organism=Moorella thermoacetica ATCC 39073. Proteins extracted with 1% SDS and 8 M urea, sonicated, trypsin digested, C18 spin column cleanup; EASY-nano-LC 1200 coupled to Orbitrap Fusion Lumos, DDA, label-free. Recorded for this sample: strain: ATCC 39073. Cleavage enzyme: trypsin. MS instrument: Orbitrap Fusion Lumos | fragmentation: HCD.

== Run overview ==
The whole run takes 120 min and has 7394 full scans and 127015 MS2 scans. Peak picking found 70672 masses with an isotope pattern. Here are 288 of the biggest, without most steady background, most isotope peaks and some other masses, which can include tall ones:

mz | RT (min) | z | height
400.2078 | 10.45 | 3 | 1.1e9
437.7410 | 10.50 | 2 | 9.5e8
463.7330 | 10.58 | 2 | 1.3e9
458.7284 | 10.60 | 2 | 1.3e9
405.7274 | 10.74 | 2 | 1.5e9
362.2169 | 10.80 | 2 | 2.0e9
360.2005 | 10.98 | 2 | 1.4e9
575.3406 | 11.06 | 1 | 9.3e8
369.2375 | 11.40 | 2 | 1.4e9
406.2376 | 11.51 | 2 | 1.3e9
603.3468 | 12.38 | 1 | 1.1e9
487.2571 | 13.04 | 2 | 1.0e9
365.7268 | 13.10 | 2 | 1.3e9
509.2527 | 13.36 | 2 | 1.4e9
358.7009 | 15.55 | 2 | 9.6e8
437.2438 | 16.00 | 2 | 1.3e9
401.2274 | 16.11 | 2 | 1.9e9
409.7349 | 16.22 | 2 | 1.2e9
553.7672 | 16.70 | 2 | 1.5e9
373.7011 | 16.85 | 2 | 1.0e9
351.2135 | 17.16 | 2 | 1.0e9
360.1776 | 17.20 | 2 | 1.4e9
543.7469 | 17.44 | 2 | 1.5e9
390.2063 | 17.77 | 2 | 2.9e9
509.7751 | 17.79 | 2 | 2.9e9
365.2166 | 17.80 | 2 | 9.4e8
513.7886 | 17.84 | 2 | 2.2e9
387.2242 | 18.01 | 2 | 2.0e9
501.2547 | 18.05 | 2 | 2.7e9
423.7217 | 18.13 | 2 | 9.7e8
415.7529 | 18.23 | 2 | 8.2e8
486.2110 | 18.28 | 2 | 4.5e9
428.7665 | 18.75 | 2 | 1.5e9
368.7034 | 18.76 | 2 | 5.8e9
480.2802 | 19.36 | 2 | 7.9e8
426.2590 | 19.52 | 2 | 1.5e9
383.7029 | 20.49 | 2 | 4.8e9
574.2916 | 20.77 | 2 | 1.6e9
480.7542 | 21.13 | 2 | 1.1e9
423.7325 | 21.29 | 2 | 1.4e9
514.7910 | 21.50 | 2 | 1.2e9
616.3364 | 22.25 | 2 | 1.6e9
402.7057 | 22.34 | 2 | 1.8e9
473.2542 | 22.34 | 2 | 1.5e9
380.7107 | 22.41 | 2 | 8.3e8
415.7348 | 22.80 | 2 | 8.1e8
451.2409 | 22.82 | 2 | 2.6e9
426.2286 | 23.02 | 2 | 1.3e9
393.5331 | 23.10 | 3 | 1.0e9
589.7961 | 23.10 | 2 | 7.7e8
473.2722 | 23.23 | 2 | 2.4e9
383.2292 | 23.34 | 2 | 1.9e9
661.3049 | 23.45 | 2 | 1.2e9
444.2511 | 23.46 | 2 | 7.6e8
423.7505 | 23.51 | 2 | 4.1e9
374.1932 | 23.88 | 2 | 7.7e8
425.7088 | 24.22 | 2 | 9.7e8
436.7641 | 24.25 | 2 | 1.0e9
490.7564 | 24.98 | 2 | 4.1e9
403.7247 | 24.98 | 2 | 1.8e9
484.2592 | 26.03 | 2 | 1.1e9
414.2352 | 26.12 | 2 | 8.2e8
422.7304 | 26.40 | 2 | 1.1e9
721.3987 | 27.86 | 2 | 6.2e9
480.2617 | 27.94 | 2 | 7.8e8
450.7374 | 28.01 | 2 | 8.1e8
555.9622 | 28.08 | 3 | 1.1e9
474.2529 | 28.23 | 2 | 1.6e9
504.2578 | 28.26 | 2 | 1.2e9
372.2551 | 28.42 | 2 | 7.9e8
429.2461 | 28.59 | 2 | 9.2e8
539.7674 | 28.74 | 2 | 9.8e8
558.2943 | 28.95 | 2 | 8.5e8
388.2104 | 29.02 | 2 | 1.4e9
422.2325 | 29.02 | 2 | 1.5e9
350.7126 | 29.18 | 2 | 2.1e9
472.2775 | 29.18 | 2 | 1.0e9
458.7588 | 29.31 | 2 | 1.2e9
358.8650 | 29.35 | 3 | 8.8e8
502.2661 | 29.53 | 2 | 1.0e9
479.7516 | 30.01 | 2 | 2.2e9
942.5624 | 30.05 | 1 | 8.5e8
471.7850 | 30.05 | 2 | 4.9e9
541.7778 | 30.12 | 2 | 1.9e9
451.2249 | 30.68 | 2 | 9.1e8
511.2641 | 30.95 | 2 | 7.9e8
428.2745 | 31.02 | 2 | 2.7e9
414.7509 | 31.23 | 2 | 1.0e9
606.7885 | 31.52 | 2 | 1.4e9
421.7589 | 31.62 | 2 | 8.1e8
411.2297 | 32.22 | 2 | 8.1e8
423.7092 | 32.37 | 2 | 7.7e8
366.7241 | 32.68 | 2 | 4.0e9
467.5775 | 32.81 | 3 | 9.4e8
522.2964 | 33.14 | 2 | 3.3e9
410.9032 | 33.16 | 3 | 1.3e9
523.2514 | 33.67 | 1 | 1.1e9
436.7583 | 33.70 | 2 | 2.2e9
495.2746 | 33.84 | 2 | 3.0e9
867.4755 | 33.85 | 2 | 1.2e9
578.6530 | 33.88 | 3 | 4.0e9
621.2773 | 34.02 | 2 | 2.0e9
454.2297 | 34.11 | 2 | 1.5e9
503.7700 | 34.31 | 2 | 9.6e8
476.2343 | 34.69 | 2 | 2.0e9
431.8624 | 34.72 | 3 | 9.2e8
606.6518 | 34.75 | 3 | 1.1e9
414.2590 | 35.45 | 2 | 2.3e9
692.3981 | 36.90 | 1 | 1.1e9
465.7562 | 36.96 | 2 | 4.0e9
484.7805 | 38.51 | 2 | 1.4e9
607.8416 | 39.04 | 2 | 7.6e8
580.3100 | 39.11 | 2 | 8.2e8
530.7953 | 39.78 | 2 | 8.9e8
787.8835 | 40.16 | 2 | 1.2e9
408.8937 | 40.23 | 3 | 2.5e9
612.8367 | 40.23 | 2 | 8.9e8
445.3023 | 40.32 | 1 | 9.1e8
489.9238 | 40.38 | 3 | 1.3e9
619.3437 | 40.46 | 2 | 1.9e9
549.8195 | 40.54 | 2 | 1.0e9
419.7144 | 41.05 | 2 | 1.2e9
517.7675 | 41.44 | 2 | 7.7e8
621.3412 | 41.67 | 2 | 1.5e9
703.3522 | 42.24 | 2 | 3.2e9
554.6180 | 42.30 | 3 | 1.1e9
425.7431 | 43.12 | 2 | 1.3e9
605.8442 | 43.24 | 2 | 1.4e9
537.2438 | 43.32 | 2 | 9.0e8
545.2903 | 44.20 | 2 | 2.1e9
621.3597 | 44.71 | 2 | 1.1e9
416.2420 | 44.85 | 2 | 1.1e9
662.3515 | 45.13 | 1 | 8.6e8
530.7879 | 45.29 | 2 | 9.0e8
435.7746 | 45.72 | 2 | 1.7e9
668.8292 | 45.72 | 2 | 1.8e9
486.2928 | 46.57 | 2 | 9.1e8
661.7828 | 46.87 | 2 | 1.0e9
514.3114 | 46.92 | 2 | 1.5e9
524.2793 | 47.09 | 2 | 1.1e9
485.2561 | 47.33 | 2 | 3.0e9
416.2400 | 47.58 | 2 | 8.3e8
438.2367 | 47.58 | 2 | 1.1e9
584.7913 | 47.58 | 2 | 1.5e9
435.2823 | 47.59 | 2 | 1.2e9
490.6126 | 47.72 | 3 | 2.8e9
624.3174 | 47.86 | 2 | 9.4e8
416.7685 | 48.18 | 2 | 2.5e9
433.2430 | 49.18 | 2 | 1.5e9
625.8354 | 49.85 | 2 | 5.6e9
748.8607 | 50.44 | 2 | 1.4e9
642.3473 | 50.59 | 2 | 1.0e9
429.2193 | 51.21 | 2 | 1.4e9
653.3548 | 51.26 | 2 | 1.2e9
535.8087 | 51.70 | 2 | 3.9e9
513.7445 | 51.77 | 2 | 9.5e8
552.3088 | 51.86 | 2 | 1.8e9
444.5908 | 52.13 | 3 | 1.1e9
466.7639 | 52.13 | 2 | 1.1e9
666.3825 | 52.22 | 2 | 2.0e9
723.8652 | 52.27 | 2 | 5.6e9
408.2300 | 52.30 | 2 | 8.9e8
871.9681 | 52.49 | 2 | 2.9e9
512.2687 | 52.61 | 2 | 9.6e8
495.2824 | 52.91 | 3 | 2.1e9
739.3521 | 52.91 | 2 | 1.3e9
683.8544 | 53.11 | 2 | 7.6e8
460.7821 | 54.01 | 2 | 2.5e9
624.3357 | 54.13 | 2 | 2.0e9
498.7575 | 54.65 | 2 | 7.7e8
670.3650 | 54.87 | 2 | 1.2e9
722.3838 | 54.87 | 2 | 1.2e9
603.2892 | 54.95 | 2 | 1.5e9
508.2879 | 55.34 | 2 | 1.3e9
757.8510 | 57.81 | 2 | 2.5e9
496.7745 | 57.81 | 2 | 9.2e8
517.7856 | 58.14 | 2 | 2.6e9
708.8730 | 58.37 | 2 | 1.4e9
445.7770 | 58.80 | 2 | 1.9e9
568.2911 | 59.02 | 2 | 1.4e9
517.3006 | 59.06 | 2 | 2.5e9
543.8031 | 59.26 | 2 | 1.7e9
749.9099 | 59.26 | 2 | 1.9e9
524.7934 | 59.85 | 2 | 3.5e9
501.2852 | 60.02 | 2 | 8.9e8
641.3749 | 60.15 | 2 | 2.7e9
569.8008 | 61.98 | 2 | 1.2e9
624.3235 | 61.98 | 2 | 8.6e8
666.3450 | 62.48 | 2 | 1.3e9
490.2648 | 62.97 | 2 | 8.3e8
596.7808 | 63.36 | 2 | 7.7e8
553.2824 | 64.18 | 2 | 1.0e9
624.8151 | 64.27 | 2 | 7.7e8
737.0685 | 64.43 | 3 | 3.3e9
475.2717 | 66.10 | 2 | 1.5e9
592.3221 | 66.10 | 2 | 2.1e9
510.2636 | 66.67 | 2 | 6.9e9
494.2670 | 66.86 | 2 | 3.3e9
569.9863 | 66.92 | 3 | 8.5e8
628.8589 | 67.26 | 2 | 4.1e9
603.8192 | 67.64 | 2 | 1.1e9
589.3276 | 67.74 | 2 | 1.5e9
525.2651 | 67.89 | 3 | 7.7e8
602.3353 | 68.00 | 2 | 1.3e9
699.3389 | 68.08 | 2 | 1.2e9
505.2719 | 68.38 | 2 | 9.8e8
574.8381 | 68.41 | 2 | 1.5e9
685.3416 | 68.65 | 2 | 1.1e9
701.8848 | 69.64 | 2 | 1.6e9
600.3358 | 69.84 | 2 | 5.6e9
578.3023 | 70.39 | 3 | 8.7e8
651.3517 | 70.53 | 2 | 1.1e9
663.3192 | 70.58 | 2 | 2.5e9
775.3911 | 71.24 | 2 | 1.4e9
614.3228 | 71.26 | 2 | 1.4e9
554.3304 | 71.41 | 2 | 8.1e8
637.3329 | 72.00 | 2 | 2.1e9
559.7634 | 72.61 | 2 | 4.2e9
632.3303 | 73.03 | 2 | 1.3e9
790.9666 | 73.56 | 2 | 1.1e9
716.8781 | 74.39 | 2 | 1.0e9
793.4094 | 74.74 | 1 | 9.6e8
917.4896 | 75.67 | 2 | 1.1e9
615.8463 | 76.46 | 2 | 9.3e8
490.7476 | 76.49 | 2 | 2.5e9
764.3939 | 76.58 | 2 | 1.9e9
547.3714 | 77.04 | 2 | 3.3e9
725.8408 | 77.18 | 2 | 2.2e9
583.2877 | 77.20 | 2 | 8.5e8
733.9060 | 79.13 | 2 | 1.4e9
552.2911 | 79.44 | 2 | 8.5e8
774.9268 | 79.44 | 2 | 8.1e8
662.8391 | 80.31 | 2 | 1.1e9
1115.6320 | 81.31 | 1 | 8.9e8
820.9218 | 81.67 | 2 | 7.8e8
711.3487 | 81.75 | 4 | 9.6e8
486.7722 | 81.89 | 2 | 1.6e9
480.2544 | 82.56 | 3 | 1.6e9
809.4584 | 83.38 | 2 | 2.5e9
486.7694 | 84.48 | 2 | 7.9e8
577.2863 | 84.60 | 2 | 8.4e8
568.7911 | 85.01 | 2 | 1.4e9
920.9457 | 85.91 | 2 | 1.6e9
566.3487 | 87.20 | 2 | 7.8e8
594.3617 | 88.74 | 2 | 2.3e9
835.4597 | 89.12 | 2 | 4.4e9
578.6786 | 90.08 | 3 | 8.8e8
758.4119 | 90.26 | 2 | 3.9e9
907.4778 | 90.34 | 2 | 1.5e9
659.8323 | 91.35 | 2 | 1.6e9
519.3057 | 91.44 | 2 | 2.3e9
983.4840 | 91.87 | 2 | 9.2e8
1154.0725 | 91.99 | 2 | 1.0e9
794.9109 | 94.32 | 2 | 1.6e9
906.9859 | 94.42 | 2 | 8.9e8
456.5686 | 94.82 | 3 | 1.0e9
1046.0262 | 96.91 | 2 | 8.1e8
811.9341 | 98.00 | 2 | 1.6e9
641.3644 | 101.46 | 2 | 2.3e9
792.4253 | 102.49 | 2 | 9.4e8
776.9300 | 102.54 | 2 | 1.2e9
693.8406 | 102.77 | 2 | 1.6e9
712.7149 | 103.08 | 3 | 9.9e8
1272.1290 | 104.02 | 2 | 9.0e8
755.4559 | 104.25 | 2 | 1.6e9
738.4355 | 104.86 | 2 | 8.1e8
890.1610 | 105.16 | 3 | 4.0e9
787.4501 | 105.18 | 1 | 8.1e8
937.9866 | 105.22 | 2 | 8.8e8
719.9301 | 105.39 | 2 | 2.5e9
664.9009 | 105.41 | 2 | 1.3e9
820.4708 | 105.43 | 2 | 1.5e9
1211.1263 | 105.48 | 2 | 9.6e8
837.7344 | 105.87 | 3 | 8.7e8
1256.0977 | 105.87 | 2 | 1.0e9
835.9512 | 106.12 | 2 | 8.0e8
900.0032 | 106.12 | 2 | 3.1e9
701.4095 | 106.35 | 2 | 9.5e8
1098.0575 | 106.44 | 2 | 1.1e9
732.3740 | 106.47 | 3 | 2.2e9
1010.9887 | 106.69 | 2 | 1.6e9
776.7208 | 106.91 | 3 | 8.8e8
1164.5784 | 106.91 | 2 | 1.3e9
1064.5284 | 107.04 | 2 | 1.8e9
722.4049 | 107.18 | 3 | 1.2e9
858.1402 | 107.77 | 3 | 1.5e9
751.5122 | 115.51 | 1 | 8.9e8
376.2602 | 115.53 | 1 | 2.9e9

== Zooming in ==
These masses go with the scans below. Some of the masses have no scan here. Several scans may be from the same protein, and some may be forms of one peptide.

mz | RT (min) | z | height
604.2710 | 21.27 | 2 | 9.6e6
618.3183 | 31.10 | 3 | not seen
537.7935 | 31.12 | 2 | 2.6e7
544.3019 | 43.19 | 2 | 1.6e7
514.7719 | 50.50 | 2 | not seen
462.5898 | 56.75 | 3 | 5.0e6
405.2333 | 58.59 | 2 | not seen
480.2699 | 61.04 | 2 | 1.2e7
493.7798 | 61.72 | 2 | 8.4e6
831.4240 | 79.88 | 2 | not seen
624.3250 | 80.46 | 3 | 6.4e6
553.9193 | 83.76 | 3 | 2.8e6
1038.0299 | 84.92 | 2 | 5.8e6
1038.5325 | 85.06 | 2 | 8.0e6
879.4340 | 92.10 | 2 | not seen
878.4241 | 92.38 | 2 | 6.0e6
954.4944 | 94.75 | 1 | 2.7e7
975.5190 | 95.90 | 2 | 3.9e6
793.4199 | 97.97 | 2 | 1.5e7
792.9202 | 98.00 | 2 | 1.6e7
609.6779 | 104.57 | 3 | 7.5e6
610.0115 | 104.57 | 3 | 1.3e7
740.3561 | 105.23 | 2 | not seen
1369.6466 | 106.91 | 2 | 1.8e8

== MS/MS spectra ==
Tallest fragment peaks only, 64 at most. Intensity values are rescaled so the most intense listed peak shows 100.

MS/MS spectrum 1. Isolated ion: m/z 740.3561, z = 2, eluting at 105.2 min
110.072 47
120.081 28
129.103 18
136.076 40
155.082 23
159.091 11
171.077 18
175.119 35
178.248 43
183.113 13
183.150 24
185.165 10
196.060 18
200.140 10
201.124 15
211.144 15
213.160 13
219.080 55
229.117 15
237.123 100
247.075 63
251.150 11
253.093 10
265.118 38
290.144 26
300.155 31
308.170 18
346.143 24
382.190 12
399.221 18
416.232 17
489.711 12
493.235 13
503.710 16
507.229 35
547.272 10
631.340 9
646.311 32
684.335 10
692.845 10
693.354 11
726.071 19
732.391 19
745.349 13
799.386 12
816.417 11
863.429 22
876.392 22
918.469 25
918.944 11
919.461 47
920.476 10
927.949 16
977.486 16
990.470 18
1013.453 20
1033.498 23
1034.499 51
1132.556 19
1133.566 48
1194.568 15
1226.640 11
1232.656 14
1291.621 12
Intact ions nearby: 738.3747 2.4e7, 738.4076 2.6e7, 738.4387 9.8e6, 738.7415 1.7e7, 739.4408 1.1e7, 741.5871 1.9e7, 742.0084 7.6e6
Marked peaks:
175.119 → y1 +R
290.144 → y2 +D
631.340 → y5 +ILD
732.391 → y6 +T
918.469 → y7 +W
1033.498 → y8 +D
1132.556 → y9 +V
247.075 → b2 +DM
346.143 → b3 +V
219.080 → a2
159.091 → imm W
1034.499 → y8 isotope
1133.566 → y9 isotope
Candidate sequences:
- DMVVDWTILDDR isolated at M+2 (secure)

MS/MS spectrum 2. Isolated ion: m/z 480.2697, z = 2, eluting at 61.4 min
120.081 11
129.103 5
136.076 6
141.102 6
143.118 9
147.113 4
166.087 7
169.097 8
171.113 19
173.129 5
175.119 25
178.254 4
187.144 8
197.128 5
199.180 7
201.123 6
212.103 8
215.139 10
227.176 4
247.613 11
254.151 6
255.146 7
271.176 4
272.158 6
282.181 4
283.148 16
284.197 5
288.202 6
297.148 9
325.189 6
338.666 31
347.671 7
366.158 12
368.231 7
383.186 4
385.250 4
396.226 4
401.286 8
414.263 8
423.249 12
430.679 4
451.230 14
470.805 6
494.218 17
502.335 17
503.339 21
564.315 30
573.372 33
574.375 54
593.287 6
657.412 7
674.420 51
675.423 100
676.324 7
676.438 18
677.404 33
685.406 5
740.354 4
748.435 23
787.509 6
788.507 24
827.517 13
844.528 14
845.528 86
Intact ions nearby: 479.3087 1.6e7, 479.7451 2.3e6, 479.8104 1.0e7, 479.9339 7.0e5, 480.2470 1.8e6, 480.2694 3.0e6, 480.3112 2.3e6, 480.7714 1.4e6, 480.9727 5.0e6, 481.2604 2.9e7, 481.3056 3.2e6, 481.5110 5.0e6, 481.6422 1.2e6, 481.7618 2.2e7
Marked peaks:
175.119 → y1 +R
451.230 → y3 +FE
564.315 → y4 +L
677.404 → y5 +L
748.435 → y6 +A
423.249 → y7++ +P
212.103 → b3 +GGP
396.226 → b5 +AL
368.231 → a5
120.081 → imm F
Candidate sequences:
- GGPALLFER (secure)
Likely co-fragmented peptide: LGLTATLIR, charge 2, m/z 479.31; its peaks: b2 171.113, b3 284.197, y2 288.202, y3 401.286, y4 502.335, y5 573.372, y6 674.420, y7 787.509, y8 844.528

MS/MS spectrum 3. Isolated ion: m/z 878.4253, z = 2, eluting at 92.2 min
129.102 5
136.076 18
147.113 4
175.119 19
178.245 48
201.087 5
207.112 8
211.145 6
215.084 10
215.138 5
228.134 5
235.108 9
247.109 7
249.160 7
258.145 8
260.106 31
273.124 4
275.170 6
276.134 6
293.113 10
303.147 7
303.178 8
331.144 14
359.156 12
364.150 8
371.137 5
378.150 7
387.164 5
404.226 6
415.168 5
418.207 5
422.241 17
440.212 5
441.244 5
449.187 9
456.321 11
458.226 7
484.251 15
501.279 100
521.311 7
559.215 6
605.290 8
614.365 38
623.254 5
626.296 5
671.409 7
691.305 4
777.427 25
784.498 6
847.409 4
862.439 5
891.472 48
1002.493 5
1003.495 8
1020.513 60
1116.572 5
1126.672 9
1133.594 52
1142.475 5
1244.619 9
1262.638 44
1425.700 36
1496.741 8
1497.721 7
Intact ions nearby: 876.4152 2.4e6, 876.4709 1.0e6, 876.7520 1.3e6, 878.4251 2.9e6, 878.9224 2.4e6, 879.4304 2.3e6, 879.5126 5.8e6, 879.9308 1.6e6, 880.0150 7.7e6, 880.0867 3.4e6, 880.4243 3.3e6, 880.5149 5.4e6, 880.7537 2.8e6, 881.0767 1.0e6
Marked peaks:
175.119 → y1 +R
303.178 → y3 +GA
404.226 → y4 +T
501.279 → y5 +P
614.365 → y6 +L
777.427 → y7 +Y
891.472 → y8 +N
1020.513 → y9 +E
1133.594 → y10 +L
1262.638 → y11 +E
1425.700 → y12 +Y
1496.741 → y13 +A
260.106 → b3 +AGM
331.144 → b4 +A
623.254 → b6 +YE
1142.475 → b10
484.251 → y5-NH3
1002.493 → y9-H2O
1003.495 → y9-NH3
1116.572 → y10-NH3
1244.619 → y11-H2O
303.147 → a4
207.112 → internal AY-CO
211.145 → internal LP
235.108 → internal AY
293.113 → internal YE
364.150 → internal AYE
136.076 → imm Y
Candidate sequences:
- AGMAYELENYLPTGAR (secure)

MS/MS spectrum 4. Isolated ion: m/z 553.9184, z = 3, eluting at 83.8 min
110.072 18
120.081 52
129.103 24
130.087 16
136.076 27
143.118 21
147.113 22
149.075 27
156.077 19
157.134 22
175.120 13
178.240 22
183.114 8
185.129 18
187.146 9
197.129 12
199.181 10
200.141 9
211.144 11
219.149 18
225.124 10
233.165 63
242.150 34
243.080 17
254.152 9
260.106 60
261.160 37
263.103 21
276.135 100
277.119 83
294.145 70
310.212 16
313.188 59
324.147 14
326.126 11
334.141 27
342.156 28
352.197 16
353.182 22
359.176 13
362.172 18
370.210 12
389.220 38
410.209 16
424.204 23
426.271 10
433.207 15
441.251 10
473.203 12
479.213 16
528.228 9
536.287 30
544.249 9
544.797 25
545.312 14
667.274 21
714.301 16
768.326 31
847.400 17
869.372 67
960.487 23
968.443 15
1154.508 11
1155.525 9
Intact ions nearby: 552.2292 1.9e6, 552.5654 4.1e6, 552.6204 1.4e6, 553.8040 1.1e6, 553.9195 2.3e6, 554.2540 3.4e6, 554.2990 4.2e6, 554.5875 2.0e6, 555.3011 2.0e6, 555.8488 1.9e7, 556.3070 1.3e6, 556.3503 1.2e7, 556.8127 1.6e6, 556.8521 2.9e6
Marked peaks:
156.077 → y1 +H
342.156 → y2 +W
479.213 → y3 +H
667.274 → y5 +GM
334.141 → y5++
768.326 → y6 +T
869.372 → y7 +T
968.443 → y8 +V
1154.508 → y10 +DA
260.106 → b2 +MQ
359.176 → b3 +V
324.147 → y2-H2O
243.080 → b2-NH3
326.126 → internal GMH
362.172 → internal VFD
433.207 → internal VFDA
110.072 → imm H
120.081 → imm F
Candidate sequences:
- MQVFDAVTTGMHWH (secure)

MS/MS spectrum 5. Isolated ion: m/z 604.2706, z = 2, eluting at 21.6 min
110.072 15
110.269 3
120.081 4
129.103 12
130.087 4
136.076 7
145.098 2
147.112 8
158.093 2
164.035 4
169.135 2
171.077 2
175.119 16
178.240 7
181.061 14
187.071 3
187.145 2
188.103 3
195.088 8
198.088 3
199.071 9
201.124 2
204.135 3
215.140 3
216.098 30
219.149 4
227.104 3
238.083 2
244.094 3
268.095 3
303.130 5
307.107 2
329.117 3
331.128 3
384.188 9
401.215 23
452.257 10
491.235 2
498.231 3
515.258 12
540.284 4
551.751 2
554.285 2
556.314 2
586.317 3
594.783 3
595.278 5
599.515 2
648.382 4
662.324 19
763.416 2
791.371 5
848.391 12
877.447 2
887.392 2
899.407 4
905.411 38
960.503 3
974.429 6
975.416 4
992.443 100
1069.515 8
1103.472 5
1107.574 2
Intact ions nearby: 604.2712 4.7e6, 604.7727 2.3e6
Marked peaks:
175.119 → y1 +R
401.215 → y3 +PE
515.258 → y4 +N
662.324 → y5 +F
791.371 → y6 +E
848.391 → y7 +G
905.411 → y8 +G
992.443 → y9 +S
216.098 → b2 +SQ
303.130 → b3 +S
158.093 → y1-NH3
384.188 → y3-NH3
498.231 → y4-NH3
974.429 → y9-H2O
975.416 → y9-NH3
1103.472 → y10-NH3
551.751 → y10-H2O++
198.088 → b2-H2O
199.071 → b2-NH3
188.103 → a2
187.071 → internal GE
227.104 → internal PE
244.094 → internal GGE
331.128 → internal SGGE
120.081 → imm F
Candidate sequences:
- SQSGGEFNPER (secure)

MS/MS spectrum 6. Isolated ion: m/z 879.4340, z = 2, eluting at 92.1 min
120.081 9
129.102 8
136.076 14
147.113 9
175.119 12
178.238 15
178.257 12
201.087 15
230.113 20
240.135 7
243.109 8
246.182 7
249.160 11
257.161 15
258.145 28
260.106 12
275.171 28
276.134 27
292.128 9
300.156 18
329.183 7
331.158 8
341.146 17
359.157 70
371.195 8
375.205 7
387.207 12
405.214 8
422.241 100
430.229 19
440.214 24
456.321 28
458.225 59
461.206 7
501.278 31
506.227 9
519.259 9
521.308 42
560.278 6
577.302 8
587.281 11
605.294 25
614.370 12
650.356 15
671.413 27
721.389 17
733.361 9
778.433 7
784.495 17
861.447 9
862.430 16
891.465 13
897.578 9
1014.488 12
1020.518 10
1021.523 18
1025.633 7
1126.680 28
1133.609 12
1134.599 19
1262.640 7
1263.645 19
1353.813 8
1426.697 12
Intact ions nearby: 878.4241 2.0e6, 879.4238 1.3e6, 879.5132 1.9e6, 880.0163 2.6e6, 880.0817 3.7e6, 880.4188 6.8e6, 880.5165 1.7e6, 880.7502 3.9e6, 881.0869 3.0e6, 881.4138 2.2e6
Marked peaks:
175.119 → y1 +R
501.278 → y5
614.370 → y6 +L
891.465 → y8 +NY
1020.518 → y9 +E
1133.609 → y10 +L
1262.640 → y11 +E
260.106 → b3 +AGM
136.076 → imm Y
1021.523 → y9 isotope
1263.645 → y11 isotope
Candidate sequences:
- AGMAYELENYLPTGAR isolated at M+2 (probable)

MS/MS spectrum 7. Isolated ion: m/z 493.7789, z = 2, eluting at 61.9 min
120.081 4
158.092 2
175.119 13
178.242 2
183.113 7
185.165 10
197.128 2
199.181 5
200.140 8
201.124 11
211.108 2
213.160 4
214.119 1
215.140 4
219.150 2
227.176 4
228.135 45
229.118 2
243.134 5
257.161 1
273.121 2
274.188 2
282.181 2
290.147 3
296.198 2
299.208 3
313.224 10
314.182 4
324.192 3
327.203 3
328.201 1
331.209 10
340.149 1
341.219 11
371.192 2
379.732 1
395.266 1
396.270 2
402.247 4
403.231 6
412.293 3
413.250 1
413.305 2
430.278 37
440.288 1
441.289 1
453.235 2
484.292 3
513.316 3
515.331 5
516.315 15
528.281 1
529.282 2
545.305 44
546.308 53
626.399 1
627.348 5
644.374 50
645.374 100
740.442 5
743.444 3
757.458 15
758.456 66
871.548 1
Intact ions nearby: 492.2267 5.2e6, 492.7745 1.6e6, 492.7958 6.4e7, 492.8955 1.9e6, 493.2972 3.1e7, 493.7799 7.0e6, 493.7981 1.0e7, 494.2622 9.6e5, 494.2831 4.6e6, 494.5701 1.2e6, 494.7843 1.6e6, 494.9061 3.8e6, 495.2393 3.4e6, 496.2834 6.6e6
Marked peaks:
175.119 → y1 +R
290.147 → y2 +D
403.231 → y3 +I
516.315 → y4 +L
229.118 → b2 +EV
158.092 → y1-NH3
273.121 → y2-NH3
627.348 → y5-H2O
211.108 → b2-H2O
324.192 → b3-H2O
453.235 → b4-H2O
201.124 → a2
Candidate sequences:
- EVLELIDR (probable)
Likely co-fragmented peptide: GGLLVDVGVR, charge 2, m/z 492.80; its peaks: b3 228.135, y2 274.188, y3 331.209, b4 341.219, y4 430.278, b5 440.288, y5 545.305, y6 644.374, y7 757.458

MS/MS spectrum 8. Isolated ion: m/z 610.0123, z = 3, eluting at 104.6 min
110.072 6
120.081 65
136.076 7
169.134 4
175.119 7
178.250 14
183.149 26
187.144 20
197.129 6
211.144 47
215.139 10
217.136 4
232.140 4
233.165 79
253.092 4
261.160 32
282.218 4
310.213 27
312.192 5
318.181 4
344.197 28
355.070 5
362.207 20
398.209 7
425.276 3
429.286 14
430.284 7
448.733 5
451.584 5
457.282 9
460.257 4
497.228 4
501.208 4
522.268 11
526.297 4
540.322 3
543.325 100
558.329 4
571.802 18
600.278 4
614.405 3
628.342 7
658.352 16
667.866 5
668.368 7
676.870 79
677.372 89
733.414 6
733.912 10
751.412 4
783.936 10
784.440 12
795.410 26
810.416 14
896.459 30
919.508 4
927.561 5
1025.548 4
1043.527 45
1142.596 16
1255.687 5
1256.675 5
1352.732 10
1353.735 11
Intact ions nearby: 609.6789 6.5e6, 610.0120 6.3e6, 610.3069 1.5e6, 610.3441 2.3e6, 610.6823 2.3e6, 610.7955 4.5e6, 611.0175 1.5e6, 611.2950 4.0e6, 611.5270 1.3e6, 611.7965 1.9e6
Marked peaks:
175.119 → y1 +R
232.140 → y2 +G
543.325 → y5 +PLT
658.352 → y6 +D
795.410 → y7 +H
398.209 → y7++
896.459 → y8 +T
448.733 → y8++
1043.527 → y9 +F
522.268 → y9++
1142.596 → y10 +V
571.802 → y10++
1255.687 → y11 +L
628.342 → y11++
1352.732 → y12 +P
676.870 → y12++
733.414 → y13++ +L
783.936 → y14++ +T
261.160 → b2 +FL
362.207 → b3 +T
526.297 → y5-NH3
667.866 → y12-H2O++
344.197 → b3-H2O
457.282 → b4-H2O
233.165 → a2
183.149 → internal LP-CO
187.144 → internal LT-CO
197.129 → internal LT-H2O
211.144 → internal LP
215.139 → internal LT
253.092 → internal HD
310.213 → internal PLV
312.192 → internal TLP
425.276 → internal LTLP
501.208 → internal FTHD
558.329 → internal PLVFT
110.072 → imm H
120.081 → imm F
668.368 → y12-H2O++ isotope
677.372 → y12++ isotope
733.912 → y13++ isotope
784.440 → y14++ isotope
1353.735 → y12 isotope
Candidate sequences:
- FLTLPLVFTHDPLTGR isolated at M+1 (secure)

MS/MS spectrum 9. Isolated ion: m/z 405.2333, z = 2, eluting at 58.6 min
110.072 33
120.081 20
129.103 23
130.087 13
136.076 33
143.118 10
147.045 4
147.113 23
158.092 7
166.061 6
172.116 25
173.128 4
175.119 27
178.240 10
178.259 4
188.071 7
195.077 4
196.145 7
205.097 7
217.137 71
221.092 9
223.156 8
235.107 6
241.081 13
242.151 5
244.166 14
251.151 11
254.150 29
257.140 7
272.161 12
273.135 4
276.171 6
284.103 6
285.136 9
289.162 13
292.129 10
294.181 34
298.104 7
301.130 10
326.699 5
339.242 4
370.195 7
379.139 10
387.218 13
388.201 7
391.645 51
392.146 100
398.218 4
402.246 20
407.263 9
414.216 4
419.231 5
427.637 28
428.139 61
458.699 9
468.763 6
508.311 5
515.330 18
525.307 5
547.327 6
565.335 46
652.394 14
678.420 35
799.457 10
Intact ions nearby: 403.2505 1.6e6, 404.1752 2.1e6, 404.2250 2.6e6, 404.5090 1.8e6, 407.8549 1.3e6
Marked peaks:
147.113 → y1 +K
294.181 → y2 +F
407.263 → y3 +L
508.311 → y4 +T
565.335 → y5 +G
678.420 → y6 +L
129.103 → y1-H2O
130.087 → y1-NH3
276.171 → y2-H2O
547.327 → y5-H2O
217.137 → a2
254.150 → internal LGT-H2O
272.161 → internal LGT
419.231 → internal GTLF
120.081 → imm F
Candidate sequences:
- MLGTLFK (secure)

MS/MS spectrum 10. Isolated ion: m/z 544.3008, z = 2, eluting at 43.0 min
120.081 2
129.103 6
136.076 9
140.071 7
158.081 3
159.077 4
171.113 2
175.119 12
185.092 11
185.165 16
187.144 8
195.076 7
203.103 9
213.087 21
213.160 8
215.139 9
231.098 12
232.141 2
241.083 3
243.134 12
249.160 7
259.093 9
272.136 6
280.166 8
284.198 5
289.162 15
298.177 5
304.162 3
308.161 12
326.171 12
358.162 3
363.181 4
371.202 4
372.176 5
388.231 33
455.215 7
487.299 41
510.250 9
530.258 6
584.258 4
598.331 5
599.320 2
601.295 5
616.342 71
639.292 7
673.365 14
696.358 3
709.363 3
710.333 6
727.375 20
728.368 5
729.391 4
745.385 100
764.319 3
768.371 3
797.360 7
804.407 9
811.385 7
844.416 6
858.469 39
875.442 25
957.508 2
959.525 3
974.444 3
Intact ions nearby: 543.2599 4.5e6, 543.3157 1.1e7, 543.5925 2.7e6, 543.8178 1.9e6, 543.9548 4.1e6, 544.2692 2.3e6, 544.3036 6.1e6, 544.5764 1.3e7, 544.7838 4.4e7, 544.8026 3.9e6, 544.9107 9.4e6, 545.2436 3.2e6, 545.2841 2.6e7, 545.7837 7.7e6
Marked peaks:
175.119 → y1 +R
616.342 → y6
673.365 → y7 +G
804.407 → y8 +M
875.442 → y9 +A
213.160 → b2 +VI
284.198 → b3 +A
598.331 → y6-H2O
599.320 → y6-NH3
185.165 → a2
Candidate sequences:
- VIAMGAGELAR (secure)

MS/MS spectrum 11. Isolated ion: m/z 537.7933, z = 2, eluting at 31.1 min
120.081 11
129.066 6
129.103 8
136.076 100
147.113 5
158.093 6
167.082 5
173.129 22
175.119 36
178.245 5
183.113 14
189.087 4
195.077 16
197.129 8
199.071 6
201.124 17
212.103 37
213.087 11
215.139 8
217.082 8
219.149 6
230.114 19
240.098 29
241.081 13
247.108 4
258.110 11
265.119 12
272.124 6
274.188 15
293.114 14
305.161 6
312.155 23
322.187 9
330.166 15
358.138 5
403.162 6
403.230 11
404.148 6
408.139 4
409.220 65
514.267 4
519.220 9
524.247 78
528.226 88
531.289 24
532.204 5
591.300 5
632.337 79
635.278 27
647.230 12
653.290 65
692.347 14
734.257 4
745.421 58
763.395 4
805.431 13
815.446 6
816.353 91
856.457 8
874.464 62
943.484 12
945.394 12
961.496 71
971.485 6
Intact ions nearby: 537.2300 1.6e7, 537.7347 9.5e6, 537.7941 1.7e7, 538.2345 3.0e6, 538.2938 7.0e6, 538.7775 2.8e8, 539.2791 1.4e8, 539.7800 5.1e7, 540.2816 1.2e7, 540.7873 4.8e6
Marked peaks:
175.119 → y1 +R
274.188 → y2 +V
403.230 → y3 +E
531.289 → y4 +Q
632.337 → y5 +T
745.421 → y6 +L
874.464 → y7 +E
961.496 → y8 +S
201.124 → b2 +LS
330.166 → b3 +E
158.093 → y1-NH3
514.267 → y4-NH3
856.457 → y7-H2O
943.484 → y8-H2O
183.113 → b2-H2O
312.155 → b3-H2O
173.129 → a2
Candidate sequences:
- LSELTQEVR (secure)
Likely co-fragmented peptide: QEYEDSFR, charge 2, m/z 537.23; its peaks: b2 258.110, y2 322.187, y3 409.220, y4 524.247, y5 653.290, y6 816.353, y7 945.394

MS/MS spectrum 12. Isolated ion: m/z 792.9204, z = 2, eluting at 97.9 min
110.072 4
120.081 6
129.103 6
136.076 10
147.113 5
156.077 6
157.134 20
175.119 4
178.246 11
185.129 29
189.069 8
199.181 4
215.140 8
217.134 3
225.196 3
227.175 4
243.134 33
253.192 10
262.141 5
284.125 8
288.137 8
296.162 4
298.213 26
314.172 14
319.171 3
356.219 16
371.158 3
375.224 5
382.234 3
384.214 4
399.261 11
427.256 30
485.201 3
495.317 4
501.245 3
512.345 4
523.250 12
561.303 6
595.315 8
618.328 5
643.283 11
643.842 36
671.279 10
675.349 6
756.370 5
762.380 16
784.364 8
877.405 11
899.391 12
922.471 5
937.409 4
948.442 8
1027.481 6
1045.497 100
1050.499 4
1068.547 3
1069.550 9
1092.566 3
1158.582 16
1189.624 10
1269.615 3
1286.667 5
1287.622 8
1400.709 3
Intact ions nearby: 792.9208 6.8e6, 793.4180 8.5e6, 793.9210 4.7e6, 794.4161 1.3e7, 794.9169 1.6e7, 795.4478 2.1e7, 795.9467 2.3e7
Marked peaks:
147.113 → y1 +K
262.141 → y2 +D
375.224 → y3 +L
561.303 → y4 +W
618.328 → y5 +G
675.349 → y6 +G
762.380 → y7 +S
877.405 → y8 +D
948.442 → y9 +A
1045.497 → y10 +P
523.250 → y10++
1158.582 → y11 +L
1287.622 → y12 +E
1400.709 → y13 +L
185.129 → b2 +AL
298.213 → b3 +L
427.256 → b4 +E
129.103 → y1-H2O
1027.481 → y10-H2O
1269.615 → y12-H2O
157.134 → a2
399.261 → a4
199.181 → internal LL-CO
215.140 → internal LE-CO
227.175 → internal LL
243.134 → internal LE
284.125 → internal PAD
356.219 → internal LLE
371.158 → internal PADS
485.201 → internal PADSGG
Candidate sequences:
- ALLELPADSGGWLDK (secure)

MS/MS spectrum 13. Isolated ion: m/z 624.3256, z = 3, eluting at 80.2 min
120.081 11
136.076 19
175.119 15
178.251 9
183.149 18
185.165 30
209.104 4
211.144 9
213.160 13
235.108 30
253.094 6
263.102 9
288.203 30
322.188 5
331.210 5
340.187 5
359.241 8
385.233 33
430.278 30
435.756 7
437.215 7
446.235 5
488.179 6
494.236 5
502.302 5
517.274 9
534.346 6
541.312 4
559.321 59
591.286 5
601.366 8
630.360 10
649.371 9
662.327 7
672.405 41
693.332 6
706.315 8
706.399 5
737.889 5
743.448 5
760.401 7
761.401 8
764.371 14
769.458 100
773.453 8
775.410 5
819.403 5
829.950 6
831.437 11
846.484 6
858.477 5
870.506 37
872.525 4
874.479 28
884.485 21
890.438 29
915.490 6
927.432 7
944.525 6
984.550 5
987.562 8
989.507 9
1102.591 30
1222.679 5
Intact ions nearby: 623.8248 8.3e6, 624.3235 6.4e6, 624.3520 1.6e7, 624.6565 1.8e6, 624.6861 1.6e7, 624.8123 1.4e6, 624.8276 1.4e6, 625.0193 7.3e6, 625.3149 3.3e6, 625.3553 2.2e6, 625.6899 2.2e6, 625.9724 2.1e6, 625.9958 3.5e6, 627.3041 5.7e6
Marked peaks:
760.401 → y6
831.437 → y7 +A
944.525 → y8 +L
209.104 → b2 +AH
693.332 → b6
764.371 → b7 +A
927.432 → b8 +Y
136.076 → imm Y
Candidate sequences:
- AHQDLQAYLAYLEAHK (probable)
Likely co-fragmented peptide: IVALHDGPALDPLEAAIR, charge 3, m/z 624.35; its peaks: y1 175.119, b2 213.160, y2 288.203, y3 359.241, y4 430.278, y5 559.321, b6 649.371, y6 672.405, y7 769.458, b9 874.479, y8 884.485, b10 987.562, b11 1102.591, y12 1222.679

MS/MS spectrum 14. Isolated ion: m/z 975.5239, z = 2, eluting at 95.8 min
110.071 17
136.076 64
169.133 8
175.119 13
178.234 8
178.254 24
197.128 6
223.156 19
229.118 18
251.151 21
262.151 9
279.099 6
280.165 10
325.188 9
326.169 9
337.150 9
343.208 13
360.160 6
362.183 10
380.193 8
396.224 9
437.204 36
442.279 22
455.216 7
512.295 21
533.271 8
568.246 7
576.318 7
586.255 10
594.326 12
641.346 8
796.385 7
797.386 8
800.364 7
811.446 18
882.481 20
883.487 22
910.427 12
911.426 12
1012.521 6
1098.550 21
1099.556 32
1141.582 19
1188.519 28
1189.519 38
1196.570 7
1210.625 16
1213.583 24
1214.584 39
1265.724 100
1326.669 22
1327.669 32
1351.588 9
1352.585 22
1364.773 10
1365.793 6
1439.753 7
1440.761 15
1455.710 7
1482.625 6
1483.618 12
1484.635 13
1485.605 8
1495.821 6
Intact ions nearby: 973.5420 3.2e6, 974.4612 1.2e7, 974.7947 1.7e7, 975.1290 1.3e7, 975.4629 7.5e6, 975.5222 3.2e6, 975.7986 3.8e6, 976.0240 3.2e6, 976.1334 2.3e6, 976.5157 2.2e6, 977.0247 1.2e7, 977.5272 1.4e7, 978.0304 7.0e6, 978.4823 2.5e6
Marked peaks:
175.119 → y1 +R
343.208 → y3 +PA
442.279 → y4 +V
883.487 → y8
1265.724 → y12
1364.773 → y13 +V
1495.821 → y14 +M
326.169 → b3 +EPV
455.216 → b4 +E
586.255 → b5 +M
576.318 → y11-NH3++
437.204 → b4-H2O
568.246 → b5-H2O
360.160 → internal VEM
Candidate sequences:
- EPVEMVPALTVNIDVPAR (probable)
Likely co-fragmented peptide: HLETLSNNYDYM[Oxidation]VIDSEAGLEHISR, charge 3, m/z 974.80; its peaks: b2 251.151, y2 262.151, b3 380.193, y4 512.295, b5 594.326, y7 811.446, y8 882.481, y10 1098.550, y11 1213.583, y12 1326.669

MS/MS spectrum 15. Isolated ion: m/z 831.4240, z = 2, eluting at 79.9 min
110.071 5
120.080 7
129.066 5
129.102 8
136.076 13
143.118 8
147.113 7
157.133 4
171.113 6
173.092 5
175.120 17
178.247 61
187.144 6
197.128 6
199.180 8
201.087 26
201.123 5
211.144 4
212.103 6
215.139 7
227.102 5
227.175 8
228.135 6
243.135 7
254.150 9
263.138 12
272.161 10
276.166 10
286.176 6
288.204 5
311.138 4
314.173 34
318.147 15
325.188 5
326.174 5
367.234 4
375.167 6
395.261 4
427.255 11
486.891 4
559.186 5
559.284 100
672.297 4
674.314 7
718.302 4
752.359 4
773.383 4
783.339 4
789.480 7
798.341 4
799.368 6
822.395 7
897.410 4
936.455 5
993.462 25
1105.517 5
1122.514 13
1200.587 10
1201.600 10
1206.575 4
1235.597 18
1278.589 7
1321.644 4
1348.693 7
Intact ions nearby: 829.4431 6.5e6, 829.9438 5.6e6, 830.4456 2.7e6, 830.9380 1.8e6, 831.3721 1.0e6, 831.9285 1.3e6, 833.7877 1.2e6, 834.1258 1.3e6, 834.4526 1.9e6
Marked peaks:
175.120 → y1 +R
276.166 → y2 +T
559.284 → y5 +PGE
674.314 → y6 +D
773.383 → y7 +V
936.455 → y8 +Y
993.462 → y9 +G
1122.514 → y10 +E
1235.597 → y11 +L
1348.693 → y12 +I
201.087 → b2 +AE
314.173 → b3 +I
427.255 → b4 +I
173.092 → a2
286.176 → a3
199.180 → internal II-CO
215.139 → internal EI-CO
227.175 → internal II
243.135 → internal EI
263.138 → internal YV
136.076 → imm Y
Candidate sequences:
- AEIILEGYVDPGETR (secure)

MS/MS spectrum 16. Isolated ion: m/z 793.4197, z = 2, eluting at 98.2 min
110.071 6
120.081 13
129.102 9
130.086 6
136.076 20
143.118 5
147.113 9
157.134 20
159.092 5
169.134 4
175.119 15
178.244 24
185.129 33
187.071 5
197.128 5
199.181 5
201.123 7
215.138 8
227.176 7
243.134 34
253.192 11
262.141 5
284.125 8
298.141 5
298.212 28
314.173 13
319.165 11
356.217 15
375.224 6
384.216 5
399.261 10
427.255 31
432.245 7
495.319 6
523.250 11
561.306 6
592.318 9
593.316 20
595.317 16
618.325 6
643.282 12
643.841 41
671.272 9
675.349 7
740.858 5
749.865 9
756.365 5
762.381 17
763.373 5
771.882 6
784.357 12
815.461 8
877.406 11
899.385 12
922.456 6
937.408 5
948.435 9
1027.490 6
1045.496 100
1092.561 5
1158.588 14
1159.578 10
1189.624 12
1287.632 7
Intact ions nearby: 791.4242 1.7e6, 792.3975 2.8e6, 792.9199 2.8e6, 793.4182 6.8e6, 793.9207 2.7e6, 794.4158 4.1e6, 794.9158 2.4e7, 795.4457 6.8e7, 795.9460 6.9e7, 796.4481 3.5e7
Marked peaks:
147.113 → y1 +K
262.141 → y2 +D
375.224 → y3 +L
561.306 → y4 +W
618.325 → y5 +G
675.349 → y6 +G
762.381 → y7 +S
877.406 → y8 +D
948.435 → y9 +A
1045.496 → y10 +P
523.250 → y10++
1158.588 → y11 +L
1287.632 → y12 +E
185.129 → b2 +AL
298.212 → b3 +L
427.255 → b4 +E
129.102 → y1-H2O
130.086 → y1-NH3
1027.490 → y10-H2O
157.134 → a2
399.261 → a4
187.071 → internal AD
199.181 → internal LL-CO
215.138 → internal LE-CO
227.176 → internal LL
243.134 → internal LE
284.125 → internal PAD
356.217 → internal LLE
159.092 → imm W
Candidate sequences:
- ALLELPADSGGWLDK isolated at M+1 (secure)

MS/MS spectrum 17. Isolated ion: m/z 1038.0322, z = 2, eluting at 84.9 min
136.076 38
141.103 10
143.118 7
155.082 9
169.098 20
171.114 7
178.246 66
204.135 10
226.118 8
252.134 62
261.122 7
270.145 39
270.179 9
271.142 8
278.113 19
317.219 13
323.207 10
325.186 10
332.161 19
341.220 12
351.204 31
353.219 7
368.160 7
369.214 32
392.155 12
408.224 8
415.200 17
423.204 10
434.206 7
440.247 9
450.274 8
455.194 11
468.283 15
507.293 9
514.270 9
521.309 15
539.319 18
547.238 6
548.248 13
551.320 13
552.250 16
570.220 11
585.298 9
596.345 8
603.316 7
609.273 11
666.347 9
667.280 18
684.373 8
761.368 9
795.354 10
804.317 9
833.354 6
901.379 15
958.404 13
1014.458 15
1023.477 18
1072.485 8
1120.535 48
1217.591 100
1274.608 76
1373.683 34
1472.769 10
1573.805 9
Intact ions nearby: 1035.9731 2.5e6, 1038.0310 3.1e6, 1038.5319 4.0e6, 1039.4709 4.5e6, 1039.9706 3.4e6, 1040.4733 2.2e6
Marked peaks:
204.135 → y2 +GK
317.219 → y3 +L
551.320 → y5 +AY
666.347 → y6 +D
1023.477 → y9 +PME
1120.535 → y10 +P
1217.591 → y11 +P
1274.608 → y12 +G
1373.683 → y13 +V
1573.805 → y15 +TV
171.114 → b2 +AV
603.316 → b6
585.298 → b6-H2O
684.373 → b7-H2O
143.118 → a2
252.134 → internal GPP
270.145 → internal PAT
332.161 → internal YPA
351.204 → internal VGPP
353.219 → internal VVGP
369.214 → internal PATV
423.204 → internal PPPM
455.194 → internal PPME
468.283 → internal PATVV
552.250 → internal PPPME
667.280 → internal PPPMED
136.076 → imm Y
Candidate sequences:
- AVYPATVVGPPPMEDAYLGK (secure)

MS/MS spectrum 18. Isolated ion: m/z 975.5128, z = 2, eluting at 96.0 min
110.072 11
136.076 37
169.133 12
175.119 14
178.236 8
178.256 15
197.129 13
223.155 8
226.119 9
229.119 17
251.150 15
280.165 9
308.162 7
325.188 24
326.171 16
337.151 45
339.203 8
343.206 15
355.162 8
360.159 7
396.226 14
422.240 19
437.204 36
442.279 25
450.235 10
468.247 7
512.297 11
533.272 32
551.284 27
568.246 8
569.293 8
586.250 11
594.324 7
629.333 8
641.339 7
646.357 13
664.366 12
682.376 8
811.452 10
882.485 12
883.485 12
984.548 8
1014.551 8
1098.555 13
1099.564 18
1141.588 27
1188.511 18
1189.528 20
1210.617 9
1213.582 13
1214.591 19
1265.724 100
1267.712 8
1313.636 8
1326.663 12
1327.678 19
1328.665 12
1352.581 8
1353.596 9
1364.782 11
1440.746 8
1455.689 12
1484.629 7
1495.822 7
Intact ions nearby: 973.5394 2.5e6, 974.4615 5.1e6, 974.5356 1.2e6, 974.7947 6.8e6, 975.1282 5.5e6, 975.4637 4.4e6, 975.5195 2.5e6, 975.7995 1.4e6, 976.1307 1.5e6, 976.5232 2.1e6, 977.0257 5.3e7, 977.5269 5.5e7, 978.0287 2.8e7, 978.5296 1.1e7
The same precursor as scan 14 and at about the same time. Recurring here: that scan's b5, y1, y3, y4, y8, y12, y13 and y14.
Marked peaks:
175.119 → y1 +R
343.206 → y3 +PA
442.279 → y4 +V
883.485 → y8
984.548 → y9 +T
1265.724 → y12 +PAL
1364.782 → y13 +V
1495.822 → y14 +M
326.171 → b3 +EPV
586.250 → b5 +EM
308.162 → b3-H2O
437.204 → b4-H2O
568.246 → b5-H2O
360.159 → internal VEM
Candidate sequences:
- EPVEMVPALTVNIDVPAR (probable)

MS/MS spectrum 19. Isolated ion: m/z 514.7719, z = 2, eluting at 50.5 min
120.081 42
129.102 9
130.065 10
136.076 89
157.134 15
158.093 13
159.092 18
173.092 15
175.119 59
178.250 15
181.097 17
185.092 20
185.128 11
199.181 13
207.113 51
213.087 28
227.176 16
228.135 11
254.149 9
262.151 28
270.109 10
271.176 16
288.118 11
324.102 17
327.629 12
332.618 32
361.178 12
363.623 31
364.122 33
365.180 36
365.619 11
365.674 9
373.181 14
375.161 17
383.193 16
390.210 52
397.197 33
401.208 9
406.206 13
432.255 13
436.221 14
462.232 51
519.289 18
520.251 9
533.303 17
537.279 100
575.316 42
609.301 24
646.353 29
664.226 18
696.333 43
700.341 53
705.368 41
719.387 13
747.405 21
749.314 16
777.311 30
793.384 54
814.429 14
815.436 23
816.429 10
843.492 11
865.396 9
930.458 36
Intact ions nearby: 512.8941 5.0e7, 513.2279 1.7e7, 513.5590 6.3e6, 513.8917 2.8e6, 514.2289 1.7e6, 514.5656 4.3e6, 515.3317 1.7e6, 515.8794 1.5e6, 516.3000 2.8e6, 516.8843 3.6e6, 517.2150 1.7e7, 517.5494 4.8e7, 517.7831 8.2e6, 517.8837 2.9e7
Marked peaks:
175.119 → y1 +R
462.232 → y4 +TGE
575.316 → y5 +I
646.353 → y6 +A
747.405 → y7 +T
383.193 → b4
158.093 → y1-NH3
365.180 → b4-H2O
436.221 → b5-H2O
254.149 → a3
Candidate sequences:
- [Gln->pyro-Glu]-QAVTAITGER (secure)

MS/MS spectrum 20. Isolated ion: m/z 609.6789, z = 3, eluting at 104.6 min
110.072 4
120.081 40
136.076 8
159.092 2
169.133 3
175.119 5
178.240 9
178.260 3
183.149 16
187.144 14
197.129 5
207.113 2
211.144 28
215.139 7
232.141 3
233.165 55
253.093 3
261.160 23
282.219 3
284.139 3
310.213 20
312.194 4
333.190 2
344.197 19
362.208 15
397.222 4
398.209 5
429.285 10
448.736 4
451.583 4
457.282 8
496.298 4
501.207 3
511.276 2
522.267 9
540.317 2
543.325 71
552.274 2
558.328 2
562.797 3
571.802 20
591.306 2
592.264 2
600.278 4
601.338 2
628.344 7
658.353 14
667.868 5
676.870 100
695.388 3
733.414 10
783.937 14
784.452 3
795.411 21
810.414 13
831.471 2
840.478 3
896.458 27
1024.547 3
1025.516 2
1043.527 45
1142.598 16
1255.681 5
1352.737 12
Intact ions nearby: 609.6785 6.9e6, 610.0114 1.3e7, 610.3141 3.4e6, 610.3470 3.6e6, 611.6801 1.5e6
Marked peaks:
175.119 → y1 +R
232.141 → y2 +G
333.190 → y3 +T
543.325 → y5 +PL
658.353 → y6 +D
795.411 → y7 +H
398.209 → y7++
896.458 → y8 +T
448.736 → y8++
1043.527 → y9 +F
522.267 → y9++
1142.598 → y10 +V
571.802 → y10++
1255.681 → y11 +L
628.344 → y11++
1352.737 → y12 +P
676.870 → y12++
733.414 → y13++ +L
783.937 → y14++ +T
840.478 → y15++ +L
261.160 → b2 +FL
362.208 → b3 +T
1025.516 → y9-H2O
562.797 → y10-H2O++
667.868 → y12-H2O++
831.471 → y15-H2O++
344.197 → b3-H2O
457.282 → b4-H2O
233.165 → a2
183.149 → internal LP-CO
187.144 → internal LT-CO
197.129 → internal LT-H2O
211.144 → internal LP
215.139 → internal LT
253.093 → internal HD
310.213 → internal PLV
312.194 → internal TLP
501.207 → internal FTHD
558.328 → internal PLVFT
695.388 → internal PLVFTH
110.072 → imm H
120.081 → imm F
Candidate sequences:
- FLTLPLVFTHDPLTGR (secure)

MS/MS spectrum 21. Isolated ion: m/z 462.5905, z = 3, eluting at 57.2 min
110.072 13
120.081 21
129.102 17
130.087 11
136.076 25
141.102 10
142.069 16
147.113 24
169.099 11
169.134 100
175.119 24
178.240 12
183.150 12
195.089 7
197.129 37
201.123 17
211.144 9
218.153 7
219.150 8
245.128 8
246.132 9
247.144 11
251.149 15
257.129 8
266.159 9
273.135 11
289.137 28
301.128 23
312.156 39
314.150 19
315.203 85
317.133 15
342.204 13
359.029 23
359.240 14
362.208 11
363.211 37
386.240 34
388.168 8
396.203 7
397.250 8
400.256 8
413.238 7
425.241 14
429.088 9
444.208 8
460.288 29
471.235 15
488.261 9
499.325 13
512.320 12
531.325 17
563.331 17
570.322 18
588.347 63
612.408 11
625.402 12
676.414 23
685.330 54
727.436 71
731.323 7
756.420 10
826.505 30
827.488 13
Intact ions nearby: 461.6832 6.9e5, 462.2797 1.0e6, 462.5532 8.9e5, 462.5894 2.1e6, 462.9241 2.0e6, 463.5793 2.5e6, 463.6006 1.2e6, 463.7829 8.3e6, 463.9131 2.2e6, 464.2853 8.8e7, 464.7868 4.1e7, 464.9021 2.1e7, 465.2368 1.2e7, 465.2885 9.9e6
Marked peaks:
175.119 → y1 +R
359.240 → y3 +AI
460.288 → y4 +T
531.325 → y5 +A
588.347 → y6 +G
301.128 → b2 +HY
471.235 → b4 +LG
685.330 → b6 +VD
396.203 → b3-H2O
273.135 → a2
110.072 → imm H
136.076 → imm Y
Candidate sequences:
- HYLGVDLGATAIR (secure)

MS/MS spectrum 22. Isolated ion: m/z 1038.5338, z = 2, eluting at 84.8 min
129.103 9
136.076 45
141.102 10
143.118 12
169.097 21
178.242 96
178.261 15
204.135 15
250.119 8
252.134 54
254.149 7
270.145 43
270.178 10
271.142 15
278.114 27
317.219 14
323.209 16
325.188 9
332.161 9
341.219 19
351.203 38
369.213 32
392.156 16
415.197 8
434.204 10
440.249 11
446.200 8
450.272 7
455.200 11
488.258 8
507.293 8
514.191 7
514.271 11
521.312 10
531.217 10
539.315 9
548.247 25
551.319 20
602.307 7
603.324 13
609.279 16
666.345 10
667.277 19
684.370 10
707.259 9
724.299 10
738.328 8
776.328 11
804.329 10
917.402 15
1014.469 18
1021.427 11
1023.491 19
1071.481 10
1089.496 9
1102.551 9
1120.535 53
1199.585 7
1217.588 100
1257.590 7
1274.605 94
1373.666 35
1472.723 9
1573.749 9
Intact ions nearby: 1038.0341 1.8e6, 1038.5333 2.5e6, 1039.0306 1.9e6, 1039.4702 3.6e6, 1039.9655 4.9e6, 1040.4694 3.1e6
Marked peaks:
204.135 → y2 +GK
317.219 → y3 +L
551.319 → y5 +AY
666.345 → y6 +D
1023.491 → y9 +PME
1120.535 → y10 +P
1217.588 → y11 +P
1274.605 → y12 +G
1373.666 → y13 +V
1472.723 → y14 +V
603.324 → b6
129.103 → y1-H2O
1199.585 → y11-H2O
1257.590 → y12-NH3
684.370 → b7-H2O
143.118 → a2
252.134 → internal GPP
254.149 → internal VGP
270.145 → internal PAT
332.161 → internal YPA
351.203 → internal VGPP
369.213 → internal PATV
455.200 → internal PPME
667.277 → internal PPPMED
136.076 → imm Y
Candidate sequences:
- AVYPATVVGPPPMEDAYLGK isolated at M+1 (secure)

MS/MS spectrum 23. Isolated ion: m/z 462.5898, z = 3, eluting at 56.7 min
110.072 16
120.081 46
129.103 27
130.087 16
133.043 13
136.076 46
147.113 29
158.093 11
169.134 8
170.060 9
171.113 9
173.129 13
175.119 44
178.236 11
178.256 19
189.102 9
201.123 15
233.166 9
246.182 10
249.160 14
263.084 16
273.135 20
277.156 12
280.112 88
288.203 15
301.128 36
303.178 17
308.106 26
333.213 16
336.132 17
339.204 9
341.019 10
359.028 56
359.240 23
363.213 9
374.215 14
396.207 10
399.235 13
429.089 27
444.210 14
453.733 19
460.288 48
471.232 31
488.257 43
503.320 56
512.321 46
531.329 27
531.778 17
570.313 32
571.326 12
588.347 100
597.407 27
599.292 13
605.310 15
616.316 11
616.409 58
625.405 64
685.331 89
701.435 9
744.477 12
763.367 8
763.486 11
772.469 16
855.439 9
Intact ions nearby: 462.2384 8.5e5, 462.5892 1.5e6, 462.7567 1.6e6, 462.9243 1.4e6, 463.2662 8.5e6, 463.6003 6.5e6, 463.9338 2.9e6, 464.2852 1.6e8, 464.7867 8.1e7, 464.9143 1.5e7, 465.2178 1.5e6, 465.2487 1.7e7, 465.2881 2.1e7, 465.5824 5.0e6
Same precursor as scan 21 and at about the same time. The peaks in common include that scan's b2, b4, b6, y1, y3, y4, y5 and y6.
Marked peaks:
175.119 → y1 +R
288.203 → y2 +I
359.240 → y3 +A
460.288 → y4 +T
531.329 → y5 +A
588.347 → y6 +G
701.435 → y7 +L
301.128 → b2 +HY
471.232 → b4 +LG
685.331 → b6 +VD
855.439 → b8 +LG
158.093 → y1-NH3
571.326 → y6-NH3
396.207 → b3-H2O
273.135 → a2
110.072 → imm H
136.076 → imm Y
Candidate sequences:
- HYLGVDLGATAIR (secure)
Likely co-fragmented peptide: RLELIFQNAAGR, charge 3, m/z 463.27; its peaks: y3 303.178, y4 374.215, b3 399.235, y5 488.257, b4 512.321, y6 616.316, b5 625.405, b6 772.469

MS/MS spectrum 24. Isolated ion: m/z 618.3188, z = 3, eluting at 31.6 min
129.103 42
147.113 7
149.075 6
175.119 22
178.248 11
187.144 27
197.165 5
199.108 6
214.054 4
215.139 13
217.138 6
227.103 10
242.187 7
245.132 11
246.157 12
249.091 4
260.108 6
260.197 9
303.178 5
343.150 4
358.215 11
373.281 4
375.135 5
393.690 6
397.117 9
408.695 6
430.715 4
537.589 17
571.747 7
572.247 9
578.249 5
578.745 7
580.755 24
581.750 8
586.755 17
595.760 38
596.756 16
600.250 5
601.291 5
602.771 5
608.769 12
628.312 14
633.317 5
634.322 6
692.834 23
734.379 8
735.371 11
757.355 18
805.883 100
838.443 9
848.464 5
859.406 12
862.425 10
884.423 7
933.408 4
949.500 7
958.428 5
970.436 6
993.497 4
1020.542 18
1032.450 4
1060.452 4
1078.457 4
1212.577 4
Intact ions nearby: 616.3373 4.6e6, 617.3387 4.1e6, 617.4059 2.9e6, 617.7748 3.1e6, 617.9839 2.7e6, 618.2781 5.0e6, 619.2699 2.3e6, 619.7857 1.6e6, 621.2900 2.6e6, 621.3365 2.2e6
Marked peaks:
175.119 → y1 +R
246.157 → y2 +A
601.291 → y5 +PEE
884.423 → y7 +PW
628.312 → y11++
692.834 → y12++ +E
757.355 → y13++ +E
805.883 → y14++ +P
537.589 → y14+++
862.425 → y15++ +L
242.187 → b2 +KL
Candidate sequences:
- KLPEEGASRPWPEEAR isolated at M+1 (secure)

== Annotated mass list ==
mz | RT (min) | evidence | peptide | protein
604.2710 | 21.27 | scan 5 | SQSGGEFNPER | Pilus-associated protein pilM (Q2RI85)
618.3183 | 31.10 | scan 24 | KLPEEGASRPWPEEAR isolated at M+1 | 3-octaprenyl-4hydroxybenzoate decarboxylase (Q2RMA5)
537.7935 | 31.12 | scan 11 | LSELTQEVR | Pilus-associated protein pilM (Q2RI85)
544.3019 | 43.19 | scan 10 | VIAMGAGELAR | Pilus-associated protein pilM (Q2RI85)
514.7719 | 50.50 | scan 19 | [Gln->pyro-Glu]-QAVTAITGER | Pilus-associated protein pilM (Q2RI85)
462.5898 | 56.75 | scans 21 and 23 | HYLGVDLGATAIR | Pilus-associated protein pilM (Q2RI85)
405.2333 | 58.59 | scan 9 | MLGTLFK | Pilus-associated protein pilM (Q2RI85)
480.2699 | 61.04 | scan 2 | GGPALLFER | 3-octaprenyl-4hydroxybenzoate decarboxylase (Q2RMA5)
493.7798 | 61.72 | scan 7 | EVLELIDR | 3-octaprenyl-4hydroxybenzoate decarboxylase (Q2RMA5)
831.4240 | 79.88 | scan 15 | AEIILEGYVDPGETR | 3-octaprenyl-4hydroxybenzoate decarboxylase (Q2RMA5)
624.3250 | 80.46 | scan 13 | AHQDLQAYLAYLEAHK | 3-octaprenyl-4hydroxybenzoate decarboxylase (Q2RMA5)
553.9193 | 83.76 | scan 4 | MQVFDAVTTGMHWH | 3-octaprenyl-4hydroxybenzoate decarboxylase (Q2RMA5)
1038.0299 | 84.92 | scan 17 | AVYPATVVGPPPMEDAYLGK | 3-octaprenyl-4hydroxybenzoate decarboxylase (Q2RMA5)
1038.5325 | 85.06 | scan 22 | AVYPATVVGPPPMEDAYLGK isolated at M+1 | 3-octaprenyl-4hydroxybenzoate decarboxylase (Q2RMA5)
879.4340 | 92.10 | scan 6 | AGMAYELENYLPTGAR isolated at M+2 | Pilus-associated protein pilM (Q2RI85)
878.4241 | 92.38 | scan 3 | AGMAYELENYLPTGAR | Pilus-associated protein pilM (Q2RI85)
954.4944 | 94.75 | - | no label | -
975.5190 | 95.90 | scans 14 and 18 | EPVEMVPALTVNIDVPAR | 3-octaprenyl-4hydroxybenzoate decarboxylase (Q2RMA5)
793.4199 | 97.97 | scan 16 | ALLELPADSGGWLDK isolated at M+1 | 3-octaprenyl-4hydroxybenzoate decarboxylase (Q2RMA5)
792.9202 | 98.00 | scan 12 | ALLELPADSGGWLDK | 3-octaprenyl-4hydroxybenzoate decarboxylase (Q2RMA5)
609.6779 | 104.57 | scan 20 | FLTLPLVFTHDPLTGR | 3-octaprenyl-4hydroxybenzoate decarboxylase (Q2RMA5)
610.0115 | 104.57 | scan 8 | FLTLPLVFTHDPLTGR isolated at M+1 | 3-octaprenyl-4hydroxybenzoate decarboxylase (Q2RMA5)
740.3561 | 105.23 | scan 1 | DMVVDWTILDDR isolated at M+2 | Pilus-associated protein pilM (Q2RI85)
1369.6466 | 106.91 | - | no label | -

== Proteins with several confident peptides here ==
- Scans 1, 3, 5, 6, 9, 10, 11, 19, 21 and 23: 8 peptides of Pilus-associated protein pilM (Moth_1545, Q2RI85). These scans cover residues 1-7, 10-22, 66-75, 93-120, 201-211, 220-228 and 236-246 of its 300 residues.
- Scans 2, 4, 7, 8, 12, 13, 14, 15, 16, 17, 18, 20, 22 and 24: 10 peptides of 3-octaprenyl-4hydroxybenzoate decarboxylase (Moth_0095, Q2RMA5). These scans cover residues 2-17, 43-51, 88-102, 151-166, 174-187, 239-271, 303-322, 444-459 and 463-470 of its 478 residues.